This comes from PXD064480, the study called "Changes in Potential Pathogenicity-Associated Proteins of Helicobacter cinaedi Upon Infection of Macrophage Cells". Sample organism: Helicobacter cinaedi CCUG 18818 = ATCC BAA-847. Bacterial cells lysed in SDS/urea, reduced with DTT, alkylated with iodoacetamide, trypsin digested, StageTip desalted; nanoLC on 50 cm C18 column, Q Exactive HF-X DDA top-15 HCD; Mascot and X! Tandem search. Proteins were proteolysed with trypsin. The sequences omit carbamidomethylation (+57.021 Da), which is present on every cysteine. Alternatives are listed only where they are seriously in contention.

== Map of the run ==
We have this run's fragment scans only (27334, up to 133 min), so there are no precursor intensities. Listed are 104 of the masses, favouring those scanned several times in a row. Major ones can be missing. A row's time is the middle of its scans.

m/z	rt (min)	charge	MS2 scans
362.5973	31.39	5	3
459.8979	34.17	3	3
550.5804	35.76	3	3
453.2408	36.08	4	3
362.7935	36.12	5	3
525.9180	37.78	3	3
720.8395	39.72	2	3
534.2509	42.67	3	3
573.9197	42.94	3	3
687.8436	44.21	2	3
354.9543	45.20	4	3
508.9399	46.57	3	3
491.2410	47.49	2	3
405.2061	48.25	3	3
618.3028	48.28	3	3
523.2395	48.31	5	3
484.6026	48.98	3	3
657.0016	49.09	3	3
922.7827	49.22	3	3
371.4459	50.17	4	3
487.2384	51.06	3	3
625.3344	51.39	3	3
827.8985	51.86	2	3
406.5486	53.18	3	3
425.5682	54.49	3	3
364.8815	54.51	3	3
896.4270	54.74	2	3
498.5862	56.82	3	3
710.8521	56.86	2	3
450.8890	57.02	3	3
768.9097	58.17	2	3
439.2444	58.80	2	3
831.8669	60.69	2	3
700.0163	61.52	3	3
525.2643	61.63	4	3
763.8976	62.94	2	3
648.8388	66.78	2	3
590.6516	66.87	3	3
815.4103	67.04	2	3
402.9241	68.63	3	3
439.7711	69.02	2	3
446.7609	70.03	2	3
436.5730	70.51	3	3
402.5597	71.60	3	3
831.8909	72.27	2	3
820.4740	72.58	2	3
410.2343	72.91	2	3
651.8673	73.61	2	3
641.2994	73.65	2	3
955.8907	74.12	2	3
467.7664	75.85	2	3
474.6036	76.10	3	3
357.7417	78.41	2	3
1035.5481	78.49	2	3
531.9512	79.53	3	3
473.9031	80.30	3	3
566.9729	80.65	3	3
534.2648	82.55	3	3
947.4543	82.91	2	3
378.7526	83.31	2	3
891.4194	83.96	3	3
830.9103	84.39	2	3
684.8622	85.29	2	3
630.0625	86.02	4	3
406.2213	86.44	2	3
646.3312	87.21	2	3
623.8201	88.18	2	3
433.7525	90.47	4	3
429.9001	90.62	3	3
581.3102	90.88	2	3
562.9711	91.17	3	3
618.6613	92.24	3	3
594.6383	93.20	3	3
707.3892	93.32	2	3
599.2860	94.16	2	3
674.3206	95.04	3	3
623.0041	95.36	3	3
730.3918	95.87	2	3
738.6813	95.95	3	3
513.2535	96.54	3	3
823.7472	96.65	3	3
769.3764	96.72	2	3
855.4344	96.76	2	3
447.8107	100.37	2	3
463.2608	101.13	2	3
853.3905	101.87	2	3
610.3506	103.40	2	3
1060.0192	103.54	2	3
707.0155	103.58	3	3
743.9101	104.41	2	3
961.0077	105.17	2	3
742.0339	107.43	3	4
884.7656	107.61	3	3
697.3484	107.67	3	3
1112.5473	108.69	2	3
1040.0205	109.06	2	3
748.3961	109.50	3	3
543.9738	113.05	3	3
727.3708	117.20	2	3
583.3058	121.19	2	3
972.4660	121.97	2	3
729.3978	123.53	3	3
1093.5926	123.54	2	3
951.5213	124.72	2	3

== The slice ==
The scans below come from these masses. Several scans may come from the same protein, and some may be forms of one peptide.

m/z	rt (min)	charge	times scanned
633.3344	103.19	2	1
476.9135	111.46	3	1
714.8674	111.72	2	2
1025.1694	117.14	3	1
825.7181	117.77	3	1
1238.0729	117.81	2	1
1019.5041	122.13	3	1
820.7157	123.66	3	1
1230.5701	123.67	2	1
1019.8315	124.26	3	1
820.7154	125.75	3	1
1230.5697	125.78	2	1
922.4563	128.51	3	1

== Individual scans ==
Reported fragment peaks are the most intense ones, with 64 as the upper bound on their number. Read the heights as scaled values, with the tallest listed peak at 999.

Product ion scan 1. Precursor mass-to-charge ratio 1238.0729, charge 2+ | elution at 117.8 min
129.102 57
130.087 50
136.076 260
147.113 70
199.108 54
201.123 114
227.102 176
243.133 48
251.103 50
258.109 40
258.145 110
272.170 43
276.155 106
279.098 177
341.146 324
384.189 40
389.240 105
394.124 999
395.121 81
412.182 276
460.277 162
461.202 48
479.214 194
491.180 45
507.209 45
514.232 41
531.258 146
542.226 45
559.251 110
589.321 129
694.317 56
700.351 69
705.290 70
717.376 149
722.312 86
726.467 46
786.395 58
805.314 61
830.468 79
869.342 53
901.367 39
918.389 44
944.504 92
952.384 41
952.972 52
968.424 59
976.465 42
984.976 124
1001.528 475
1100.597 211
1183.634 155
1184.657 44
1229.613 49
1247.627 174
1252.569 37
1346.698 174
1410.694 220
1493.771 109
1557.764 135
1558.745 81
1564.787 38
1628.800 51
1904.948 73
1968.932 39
Fragment assignments: 129.102 y1-H2O, 130.087 y1-NH3, 136.076 Imm-Y, 147.113 y1, 199.108 int PE-CO, 227.102 int PE, 243.133 int LE, 251.103 a2, 258.109 int QE, 258.145 y2-H2O, 276.155 y2, 279.098 b2, 341.146 int PEN, 389.240 y3, 394.124 b3, 412.182 int PENA, 460.277 y4, 479.214 a4, 507.209 b4, 559.251 int PENAF, 589.321 y5, 700.351 y6-NH3, 717.376 y6, 722.312 int PENAFY, 830.468 y7, 918.389 b8, 944.504 y8, 952.972 y17-CH4SO(2+), 976.465 y17-NH3(2+), 984.976 y17(2+), 1001.528 y9, 1100.597 y10, 1183.634 y11-CH4SO, 1229.613 y11-H2O, 1247.627 y11, 1346.698 y12-CH4SO, 1410.694 y12, 1493.771 y13-CH4SO, 1557.764 y13, 1628.800 y14, 1904.948 y17-CH4SO, 1968.932 y17
Sequence: YDDIPENAFYM[+15.9949]VGNIQEALEK
Confidence in the match: high, 99%
Protein: ATP synthase subunit beta (atpD, A0AAI8QH18)

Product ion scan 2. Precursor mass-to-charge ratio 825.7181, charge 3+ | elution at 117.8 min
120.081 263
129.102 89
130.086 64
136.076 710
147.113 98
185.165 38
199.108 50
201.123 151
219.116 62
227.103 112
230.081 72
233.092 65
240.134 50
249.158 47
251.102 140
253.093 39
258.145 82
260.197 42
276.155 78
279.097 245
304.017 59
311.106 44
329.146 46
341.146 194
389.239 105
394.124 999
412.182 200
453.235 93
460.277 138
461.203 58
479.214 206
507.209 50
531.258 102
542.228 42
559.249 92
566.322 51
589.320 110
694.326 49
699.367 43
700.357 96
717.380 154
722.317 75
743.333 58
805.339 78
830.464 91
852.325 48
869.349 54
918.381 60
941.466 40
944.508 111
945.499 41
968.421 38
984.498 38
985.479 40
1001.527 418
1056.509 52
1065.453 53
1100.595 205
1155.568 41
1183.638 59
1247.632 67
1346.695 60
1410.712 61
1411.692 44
Same neutral mass as scan 1, at another charge and at about the same time. Shared peaks include that scan's y4, y5, y6, y7, y8, y9, y10 and y11.
Fragment assignments: 120.081 Imm-F, 129.102 y1-H2O, 130.086 y1-NH3, 136.076 Imm-Y, 147.113 y1, 199.108 int PE-CO, 227.103 int PE, 251.102 a2, 258.145 y2-H2O, 276.155 y2, 279.097 b2, 311.106 int YM[+15.9949], 329.146 int QEA, 341.146 int PEN, 389.239 y3, 394.124 b3, 412.182 int PENA, 460.277 y4, 479.214 a4, 507.209 b4, 559.249 int PENAF, 589.320 y5, 699.367 y6-H2O, 700.357 y6-NH3, 717.380 y6, 722.317 int PENAFY, 830.464 y7, 918.381 b8, 944.508 y8, 984.498 y9-NH3, 1001.527 y9, 1065.453 b9, 1100.595 y10, 1183.638 y11-CH4SO, 1247.632 y11, 1346.695 y12-CH4SO
Sequence: YDDIPENAFYM[+15.9949]VGNIQEALEK
Confidence in the match: high, 99%
Protein: ATP synthase subunit beta (atpD, A0AAI8QH18)

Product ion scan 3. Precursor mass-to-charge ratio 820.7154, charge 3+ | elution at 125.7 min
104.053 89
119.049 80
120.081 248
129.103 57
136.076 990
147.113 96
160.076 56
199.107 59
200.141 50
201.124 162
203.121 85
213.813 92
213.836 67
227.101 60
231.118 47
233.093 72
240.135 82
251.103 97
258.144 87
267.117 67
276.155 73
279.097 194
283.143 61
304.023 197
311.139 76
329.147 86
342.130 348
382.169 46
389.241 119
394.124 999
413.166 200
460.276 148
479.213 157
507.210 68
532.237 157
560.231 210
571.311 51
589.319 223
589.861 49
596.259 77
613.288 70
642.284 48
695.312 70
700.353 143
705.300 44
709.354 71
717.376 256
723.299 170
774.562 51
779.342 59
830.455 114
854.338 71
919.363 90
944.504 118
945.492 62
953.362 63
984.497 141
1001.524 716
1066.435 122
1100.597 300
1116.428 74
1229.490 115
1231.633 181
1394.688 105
Relative to scan 1, the neutral mass is about 15.01 Da lighter. Recurring here: that scan's y3, y4, y5, y6, y7, y8, y9 and y10.
Fragment assignments: 104.053 Imm-M, 120.081 Imm-F, 129.103 y1-H2O, 136.076 Imm-Y, 147.113 y1, 199.107 int PE-CO, 203.121 int MV-CO, 227.101 int PE, 231.118 int MV, 251.103 a2, 258.144 y2-H2O, 276.155 y2, 279.097 b2, 283.143 int FY-CO, 311.139 int FY, 329.147 int QEA, 342.130 int PEN[+0.9840], 389.241 y3, 394.124 b3, 413.166 int PEN[+0.9840]A, 460.276 y4, 479.213 a4, 507.210 b4, 560.231 int PEN[+0.9840]AF, 571.311 y5-H2O, 589.319 y5, 700.353 y6-NH3, 717.376 y6, 723.299 int PEN[+0.9840]AFY, 830.455 y7, 919.363 b8, 944.504 y8, 984.497 y9-NH3, 1001.524 y9, 1066.435 b9, 1100.597 y10, 1229.490 b10, 1231.633 y11, 1394.688 y12
Sequence: YDDIPEN[+0.9840]AFYMVGNIQEALEK
Confidence in the match: fairly high, 95%
Protein: ATP synthase subunit beta (atpD, A0AAI8QH18)

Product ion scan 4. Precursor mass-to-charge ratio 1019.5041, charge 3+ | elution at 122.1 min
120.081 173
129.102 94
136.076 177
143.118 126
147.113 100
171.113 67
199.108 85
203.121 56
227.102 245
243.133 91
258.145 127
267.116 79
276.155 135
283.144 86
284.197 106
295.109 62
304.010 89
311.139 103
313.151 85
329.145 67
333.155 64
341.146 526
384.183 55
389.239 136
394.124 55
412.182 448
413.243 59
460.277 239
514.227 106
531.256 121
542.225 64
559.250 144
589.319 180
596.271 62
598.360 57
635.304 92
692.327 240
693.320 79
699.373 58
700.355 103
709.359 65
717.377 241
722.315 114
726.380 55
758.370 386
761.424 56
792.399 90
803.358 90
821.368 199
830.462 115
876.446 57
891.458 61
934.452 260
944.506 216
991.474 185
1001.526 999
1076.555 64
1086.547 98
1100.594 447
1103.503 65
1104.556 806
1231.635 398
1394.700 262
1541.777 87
Compared with scan 2, this peptide measures about 581.36 Da heavier. Recurring here: that scan's y3, y4, y5, y6, y7, y8, y9 and y10.
Fragment assignments: 120.081 Imm-F, 129.102 y1-H2O, 136.076 Imm-Y, 143.118 a2, 147.113 y1, 171.113 b2, 199.108 int PE-CO, 227.102 int PE, 243.133 int LE, 258.145 y2-H2O, 267.116 int YM-CO, 276.155 y2, 283.144 int FY-CO, 284.197 b3, 295.109 int YM, 311.139 int FY, 329.145 int QEA, 333.155 int NAF, 341.146 int PEN, 389.239 y3, 394.124 int YDD, 412.182 int PENA, 413.243 b4, 460.277 y4, 559.250 int PENAF, 589.319 y5, 598.360 b6, 699.373 y6-H2O, 700.355 y6-NH3, 717.377 y6, 722.315 int PENAFY, 758.370 b14(2+), 761.424 b7, 830.462 y7, 876.446 b8, 944.506 y8, 991.474 b9, 1001.526 y9, 1076.555 a10, 1086.547 b10-H2O, 1100.594 y10, 1104.556 b10, 1231.635 y11, 1394.700 y12, 1541.777 y13
Sequence: GILEGKYDDIPENAFYMVGNIQEALEK
Confidence in the match: high, 99%
Protein: ATP synthase subunit beta (atpD, A0AAI8QH18)

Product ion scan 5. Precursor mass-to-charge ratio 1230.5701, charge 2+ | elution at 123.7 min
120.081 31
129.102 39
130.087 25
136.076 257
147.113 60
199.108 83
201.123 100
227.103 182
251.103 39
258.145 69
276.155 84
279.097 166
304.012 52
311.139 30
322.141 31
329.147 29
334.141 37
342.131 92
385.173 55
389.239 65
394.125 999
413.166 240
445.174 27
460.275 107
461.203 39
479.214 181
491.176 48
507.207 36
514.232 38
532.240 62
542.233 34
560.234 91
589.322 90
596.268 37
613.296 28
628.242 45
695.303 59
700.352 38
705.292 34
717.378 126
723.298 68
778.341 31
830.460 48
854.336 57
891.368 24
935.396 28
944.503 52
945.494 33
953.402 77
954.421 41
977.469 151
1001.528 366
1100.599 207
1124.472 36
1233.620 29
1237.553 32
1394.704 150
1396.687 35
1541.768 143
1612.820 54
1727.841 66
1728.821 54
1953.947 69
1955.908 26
Same neutral mass as scan 3, at another charge, but 2 min earlier. The peaks in common include scan 3's y4, y5, y6, y7, y8, y9, y10 and y12.
Fragment assignments: 120.081 Imm-F, 129.102 y1-H2O, 130.087 y1-NH3, 136.076 Imm-Y, 147.113 y1, 199.108 int PE-CO, 227.103 int PE, 251.103 a2, 258.145 y2-H2O, 276.155 y2, 279.097 b2, 311.139 int FY, 329.147 int QEA, 334.141 int N[+0.9840]AF, 342.131 int PEN[+0.9840], 389.239 y3, 394.125 b3, 413.166 int PEN[+0.9840]A, 460.275 y4, 479.214 a4, 507.207 b4, 560.234 int PEN[+0.9840]AF, 589.322 y5, 700.352 y6-NH3, 717.378 y6, 723.298 int PEN[+0.9840]AFY, 830.460 y7, 944.503 y8, 977.469 y17(2+), 1001.528 y9, 1100.599 y10, 1394.704 y12, 1541.768 y13, 1612.820 y14, 1727.841 y15, 1953.947 y17
Sequence: YDDIPEN[+0.9840]AFYMVGNIQEALEK
Confidence in the match: high, 99%
Protein: ATP synthase subunit beta (atpD, A0AAI8QH18)

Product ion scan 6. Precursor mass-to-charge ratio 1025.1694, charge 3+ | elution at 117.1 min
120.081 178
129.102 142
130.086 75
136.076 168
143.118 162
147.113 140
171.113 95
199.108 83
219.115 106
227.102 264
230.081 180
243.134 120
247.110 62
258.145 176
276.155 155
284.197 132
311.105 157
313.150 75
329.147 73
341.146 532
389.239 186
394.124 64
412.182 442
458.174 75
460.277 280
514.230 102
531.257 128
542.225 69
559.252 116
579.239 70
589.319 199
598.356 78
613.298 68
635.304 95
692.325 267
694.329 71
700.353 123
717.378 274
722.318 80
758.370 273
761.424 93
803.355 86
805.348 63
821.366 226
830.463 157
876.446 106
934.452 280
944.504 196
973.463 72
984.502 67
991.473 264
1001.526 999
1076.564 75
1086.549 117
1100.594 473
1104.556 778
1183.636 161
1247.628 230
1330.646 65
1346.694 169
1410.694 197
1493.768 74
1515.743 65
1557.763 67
Fragment assignments: 120.081 Imm-F, 129.102 y1-H2O, 130.086 y1-NH3, 136.076 Imm-Y, 143.118 a2, 147.113 y1, 171.113 b2, 199.108 int PE-CO, 219.115 int M[+15.9949]V-CO, 227.102 int PE, 243.134 int LE, 247.110 int M[+15.9949]V, 258.145 y2-H2O, 276.155 y2, 284.197 b3, 311.105 int YM[+15.9949], 329.147 int QEA, 341.146 int PEN, 389.239 y3, 394.124 int YDD, 412.182 int PENA, 458.174 int FYM[+15.9949], 460.277 y4, 559.252 int PENAF, 589.319 y5, 598.356 b6, 700.353 y6-NH3, 717.378 y6, 722.318 int PENAFY, 758.370 b14(2+), 761.424 b7, 830.463 y7, 876.446 b8, 944.504 y8, 973.463 b9-H2O, 984.502 y9-NH3, 991.473 b9, 1001.526 y9, 1076.564 a10, 1086.549 b10-H2O, 1100.594 y10, 1104.556 b10, 1183.636 y11-CH4SO, 1247.628 y11, 1330.646 b12, 1346.694 y12-CH4SO, 1410.694 y12, 1493.768 y13-CH4SO, 1515.743 b14, 1557.763 y13
Sequence: GILEGKYDDIPENAFYM[+15.9949]VGNIQEALEK as its M+1 isotope
Confidence in the match: high, 99%
Protein: ATP synthase subunit beta (atpD, A0AAI8QH18)

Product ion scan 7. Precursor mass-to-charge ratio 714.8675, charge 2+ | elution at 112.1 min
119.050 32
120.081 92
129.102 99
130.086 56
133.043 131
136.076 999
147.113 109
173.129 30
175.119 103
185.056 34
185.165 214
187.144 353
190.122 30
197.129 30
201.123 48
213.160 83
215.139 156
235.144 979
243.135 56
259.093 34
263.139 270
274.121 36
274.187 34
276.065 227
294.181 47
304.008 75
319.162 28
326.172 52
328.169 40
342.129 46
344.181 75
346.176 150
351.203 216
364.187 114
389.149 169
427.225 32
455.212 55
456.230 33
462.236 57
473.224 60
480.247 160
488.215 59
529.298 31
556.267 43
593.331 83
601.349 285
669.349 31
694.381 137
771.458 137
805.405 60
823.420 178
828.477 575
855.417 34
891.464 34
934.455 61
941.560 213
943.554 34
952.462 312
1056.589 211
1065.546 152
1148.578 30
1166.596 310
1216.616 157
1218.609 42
Fragment assignments: 120.081 Imm-F, 129.102 y1-H2O, 130.086 y1-NH3, 136.076 Imm-Y, 147.113 y1, 173.129 int VT-CO, 187.144 int TL-CO, 197.129 int TL-H2O, 201.123 int VT, 215.139 int TL, 235.144 a2, 243.135 int LE, 259.093 int EE, 263.139 b2, 294.181 y2, 326.172 int TLE-H2O, 344.181 int TLE, 346.176 b3-H2O, 351.203 y3, 364.187 b3, 462.236 y4-H2O, 473.224 int TLEE, 480.247 y4, 593.331 y5, 694.381 y6, 805.405 y7-H2O, 823.420 y7, 934.455 y8-H2O, 952.462 y8, 1065.546 y9, 1148.578 y10-H2O, 1166.596 y10
Sequence: YVTLEETLEGFK
Confidence in the match: high, 99%
Protein: ATP synthase subunit beta (atpD, A0AAI8QH18)
Apparently also in the isolation window: VLCDLGGLPMVVR/2 at m/z 714.89, with 175.119 y1, 213.160 b2, 274.187 y2, 488.215 b4, 601.349 y5, 771.458 y7, 828.477 y8, 941.560 y9, 1056.589 y10, 1216.616 y11

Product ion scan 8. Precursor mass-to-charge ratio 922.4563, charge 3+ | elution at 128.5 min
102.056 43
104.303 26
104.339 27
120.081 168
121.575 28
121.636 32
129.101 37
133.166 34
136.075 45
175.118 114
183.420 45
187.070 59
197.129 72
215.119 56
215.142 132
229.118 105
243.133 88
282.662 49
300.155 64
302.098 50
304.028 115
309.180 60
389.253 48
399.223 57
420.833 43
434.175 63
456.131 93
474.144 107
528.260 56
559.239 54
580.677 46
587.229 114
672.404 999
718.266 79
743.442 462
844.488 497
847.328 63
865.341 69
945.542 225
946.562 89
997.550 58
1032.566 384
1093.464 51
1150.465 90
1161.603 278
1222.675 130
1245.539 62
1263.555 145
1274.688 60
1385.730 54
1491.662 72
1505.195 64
Fragment assignments: none
Sequence: none found

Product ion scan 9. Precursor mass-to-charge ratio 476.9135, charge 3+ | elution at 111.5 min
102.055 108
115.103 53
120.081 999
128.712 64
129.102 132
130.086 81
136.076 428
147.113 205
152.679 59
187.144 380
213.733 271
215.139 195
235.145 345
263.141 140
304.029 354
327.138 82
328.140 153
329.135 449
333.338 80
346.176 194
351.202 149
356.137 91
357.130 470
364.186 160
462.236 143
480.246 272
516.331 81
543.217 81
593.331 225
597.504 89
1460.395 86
The same neutral mass as scan 7, in a different charge state. Recurring here: scan 7's b2, b3, y1, y3, y4 and y5.
Fragment assignments: 102.055 Imm-E, 120.081 Imm-F, 129.102 y1-H2O, 130.086 y1-NH3, 136.076 Imm-Y, 147.113 y1, 187.144 int TL-CO, 215.139 int TL, 235.145 a2, 263.141 b2, 346.176 b3-H2O, 351.202 y3, 364.186 b3, 462.236 y4-H2O, 480.246 y4, 593.331 y5
Sequence: YVTLEETLEGFK
Confidence in the match: high, 99%
Protein: ATP synthase subunit beta (atpD, A0AAI8QH18)

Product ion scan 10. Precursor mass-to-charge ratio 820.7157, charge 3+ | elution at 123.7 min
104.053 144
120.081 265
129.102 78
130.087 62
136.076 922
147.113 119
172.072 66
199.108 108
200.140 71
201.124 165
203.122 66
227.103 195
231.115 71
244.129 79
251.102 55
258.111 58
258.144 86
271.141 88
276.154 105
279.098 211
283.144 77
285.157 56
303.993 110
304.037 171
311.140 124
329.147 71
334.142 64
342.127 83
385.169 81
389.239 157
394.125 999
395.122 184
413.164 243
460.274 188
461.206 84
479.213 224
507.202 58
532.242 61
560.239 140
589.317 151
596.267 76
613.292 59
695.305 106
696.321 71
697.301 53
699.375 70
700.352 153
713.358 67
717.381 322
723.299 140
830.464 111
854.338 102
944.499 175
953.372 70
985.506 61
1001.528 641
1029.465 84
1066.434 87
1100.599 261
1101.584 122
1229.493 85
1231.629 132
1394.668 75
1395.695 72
Same neutral mass as scan 5, at another charge and at about the same time. The peaks in common include that scan's y3, y4, y5, y6, y7, y8, y9 and y10.
Fragment assignments: 104.053 Imm-M, 120.081 Imm-F, 129.102 y1-H2O, 130.087 y1-NH3, 136.076 Imm-Y, 147.113 y1, 172.072 int GN, 199.108 int PE-CO, 203.122 int MV-CO, 227.103 int PE, 231.115 int MV, 251.102 a2, 258.111 int QE, 258.144 y2-H2O, 271.141 int VGN, 276.154 y2, 279.098 b2, 283.144 int FY-CO, 285.157 int GNI, 311.140 int FY, 329.147 int QEA, 334.142 int N[+0.9840]AF, 342.127 int PEN[+0.9840], 389.239 y3, 394.125 b3, 413.164 int PEN[+0.9840]A, 460.274 y4, 479.213 a4, 507.202 b4, 560.239 int PEN[+0.9840]AF, 589.317 y5, 699.375 y6-H2O, 700.352 y6-NH3, 717.381 y6, 723.299 int PEN[+0.9840]AFY, 830.464 y7, 944.499 y8, 1001.528 y9, 1066.434 b9, 1100.599 y10, 1229.493 b10, 1231.629 y11
Sequence: YDDIPEN[+0.9840]AFYMVGNIQEALEK
Confidence in the match: fairly high, 90%
Protein: ATP synthase subunit beta (atpD, A0AAI8QH18)

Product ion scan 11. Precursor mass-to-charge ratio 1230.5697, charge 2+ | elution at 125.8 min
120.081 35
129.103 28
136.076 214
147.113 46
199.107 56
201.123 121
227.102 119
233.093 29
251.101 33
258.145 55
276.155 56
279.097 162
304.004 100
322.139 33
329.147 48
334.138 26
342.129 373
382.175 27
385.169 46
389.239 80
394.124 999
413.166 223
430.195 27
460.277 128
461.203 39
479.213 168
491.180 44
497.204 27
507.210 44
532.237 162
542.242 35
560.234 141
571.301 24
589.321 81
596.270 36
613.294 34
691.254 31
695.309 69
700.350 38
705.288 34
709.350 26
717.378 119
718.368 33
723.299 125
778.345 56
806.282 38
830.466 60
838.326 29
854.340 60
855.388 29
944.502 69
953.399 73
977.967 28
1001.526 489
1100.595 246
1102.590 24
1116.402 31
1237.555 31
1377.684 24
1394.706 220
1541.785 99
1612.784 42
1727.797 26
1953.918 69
The same neutral mass as scan 10, at another charge, but 2 min later. The peaks in common include scan 10's y3, y4, y5, y6, y7, y8, y9 and y10.
Fragment assignments: 120.081 Imm-F, 129.103 y1-H2O, 136.076 Imm-Y, 147.113 y1, 199.107 int PE-CO, 227.102 int PE, 251.101 a2, 258.145 y2-H2O, 276.155 y2, 279.097 b2, 329.147 int QEA, 334.138 int N[+0.9840]AF, 342.129 int PEN[+0.9840], 382.175 int AFY, 389.239 y3, 394.124 b3, 413.166 int PEN[+0.9840]A, 460.277 y4, 479.213 a4, 497.204 int N[+0.9840]AFY, 507.210 b4, 560.234 int PEN[+0.9840]AF, 571.301 y5-H2O, 589.321 y5, 700.350 y6-NH3, 717.378 y6, 723.299 int PEN[+0.9840]AFY, 830.466 y7, 944.502 y8, 1001.526 y9, 1100.595 y10, 1377.684 y12-NH3, 1394.706 y12, 1541.785 y13, 1612.784 y14, 1953.918 y17
Sequence: YDDIPEN[+0.9840]AFYMVGNIQEALEK
Confidence in the match: fairly high, 95%
Protein: ATP synthase subunit beta (atpD, A0AAI8QH18)

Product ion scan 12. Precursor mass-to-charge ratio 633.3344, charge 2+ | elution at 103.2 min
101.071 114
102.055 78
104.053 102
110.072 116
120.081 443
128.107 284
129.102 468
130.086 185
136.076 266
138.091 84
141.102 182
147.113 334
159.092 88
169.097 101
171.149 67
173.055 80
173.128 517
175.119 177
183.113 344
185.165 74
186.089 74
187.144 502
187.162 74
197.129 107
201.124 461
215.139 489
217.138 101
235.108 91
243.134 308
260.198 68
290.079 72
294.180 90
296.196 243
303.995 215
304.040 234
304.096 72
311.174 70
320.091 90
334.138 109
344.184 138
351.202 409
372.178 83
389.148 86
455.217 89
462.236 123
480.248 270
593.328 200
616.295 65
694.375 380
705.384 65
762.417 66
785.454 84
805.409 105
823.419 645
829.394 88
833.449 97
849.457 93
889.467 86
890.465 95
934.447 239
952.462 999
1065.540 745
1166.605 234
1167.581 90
Relative to scan 9, the neutral mass is about 163.06 Da lighter. The peaks in common include that scan's y1, y3, y4 and y5. Moved by the same mass: that scan's b3 to 201.124 (b2 here).
Fragment assignments: 102.055 Imm-E, 120.081 Imm-F, 129.102 y1-H2O, 130.086 y1-NH3, 147.113 y1, 173.128 a2, 183.113 b2-H2O, 187.144 int TL-CO, 197.129 int TL-H2O, 201.124 b2, 215.139 int TL, 243.134 int LE, 294.180 y2, 296.196 b3-H2O, 334.138 int EGF, 344.184 int TLE, 351.202 y3, 372.178 int LEE, 462.236 y4-H2O, 480.248 y4, 593.328 y5, 694.375 y6, 805.409 y7-H2O, 823.419 y7, 934.447 y8-H2O, 952.462 y8, 1065.540 y9, 1166.605 y10
Sequence: VTLEETLEGFK
Confidence in the match: high, 99%
Protein: ATP synthase subunit beta (atpD, A0AAI8QH18)

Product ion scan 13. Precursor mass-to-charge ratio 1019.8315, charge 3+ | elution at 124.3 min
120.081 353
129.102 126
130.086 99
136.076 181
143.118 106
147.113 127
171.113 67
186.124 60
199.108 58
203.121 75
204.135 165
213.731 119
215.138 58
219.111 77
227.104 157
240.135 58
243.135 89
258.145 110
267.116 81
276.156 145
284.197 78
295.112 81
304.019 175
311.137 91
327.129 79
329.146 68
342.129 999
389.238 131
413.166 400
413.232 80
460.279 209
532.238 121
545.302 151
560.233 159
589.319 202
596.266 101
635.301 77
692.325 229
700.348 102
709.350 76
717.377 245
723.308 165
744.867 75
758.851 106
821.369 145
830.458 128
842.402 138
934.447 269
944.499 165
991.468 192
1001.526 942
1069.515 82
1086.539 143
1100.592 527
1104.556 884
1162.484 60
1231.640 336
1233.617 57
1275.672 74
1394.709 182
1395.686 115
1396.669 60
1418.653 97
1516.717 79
Against scan 4, the neutral mass is about 0.98 Da heavier. Recurring here: that scan's y5, y6, y7, y8, y9, y10, y11 and y12.
Fragment assignments: 120.081 Imm-F, 129.102 y1-H2O, 130.086 y1-NH3, 136.076 Imm-Y, 143.118 a2, 147.113 y1, 171.113 b2, 186.124 int GK, 199.108 int PE-CO, 215.138 int LE-CO, 219.111 int AF, 227.104 int PE, 243.135 int LE, 258.145 y2-H2O, 267.116 int YM-CO, 276.156 y2, 284.197 b3, 295.112 int YM, 311.137 int FY, 329.146 int QEA, 342.129 int PEN[+0.9840], 389.238 y3, 413.166 int PEN[+0.9840]A, 460.279 y4, 560.233 int PEN[+0.9840]AF, 589.319 y5, 700.348 y6-NH3, 717.377 y6, 830.458 y7, 944.499 y8, 991.468 b9, 1001.526 y9, 1086.539 b10-H2O, 1100.592 y10, 1104.556 b10, 1231.640 y11, 1394.709 y12, 1516.717 b14
Sequence: GILEGKYDDIPEN[+0.9840]AFYMVGNIQEALEK
Confidence in the match: fairly high, 90%
Protein: ATP synthase subunit beta (atpD, A0AAI8QH18)

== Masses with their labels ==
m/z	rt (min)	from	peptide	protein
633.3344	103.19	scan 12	VTLEETLEGFK	atpD
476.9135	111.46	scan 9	YVTLEETLEGFK	atpD
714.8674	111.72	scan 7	YVTLEETLEGFK	atpD
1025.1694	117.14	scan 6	GILEGKYDDIPENAFYM[+15.9949]VGNIQEALEK as its M+1 isotope	atpD
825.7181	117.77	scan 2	YDDIPENAFYM[+15.9949]VGNIQEALEK	atpD
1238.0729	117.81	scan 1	YDDIPENAFYM[+15.9949]VGNIQEALEK	atpD
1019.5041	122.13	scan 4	GILEGKYDDIPENAFYMVGNIQEALEK	atpD
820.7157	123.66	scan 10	YDDIPEN[+0.9840]AFYMVGNIQEALEK	atpD
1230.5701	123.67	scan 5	YDDIPEN[+0.9840]AFYMVGNIQEALEK	atpD
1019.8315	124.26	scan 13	GILEGKYDDIPEN[+0.9840]AFYMVGNIQEALEK	atpD
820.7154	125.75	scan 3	YDDIPEN[+0.9840]AFYMVGNIQEALEK	atpD
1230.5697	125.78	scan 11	YDDIPEN[+0.9840]AFYMVGNIQEALEK	atpD
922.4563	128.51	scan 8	unlabelled	-

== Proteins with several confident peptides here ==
- Scans 1, 2, 3, 4, 5, 6, 7, 9, 10, 11, 12 and 13: 4 peptides of ATP synthase subunit beta (atpD, A0AAI8QH18). These scans cover residues 421-459 of its 466 residues.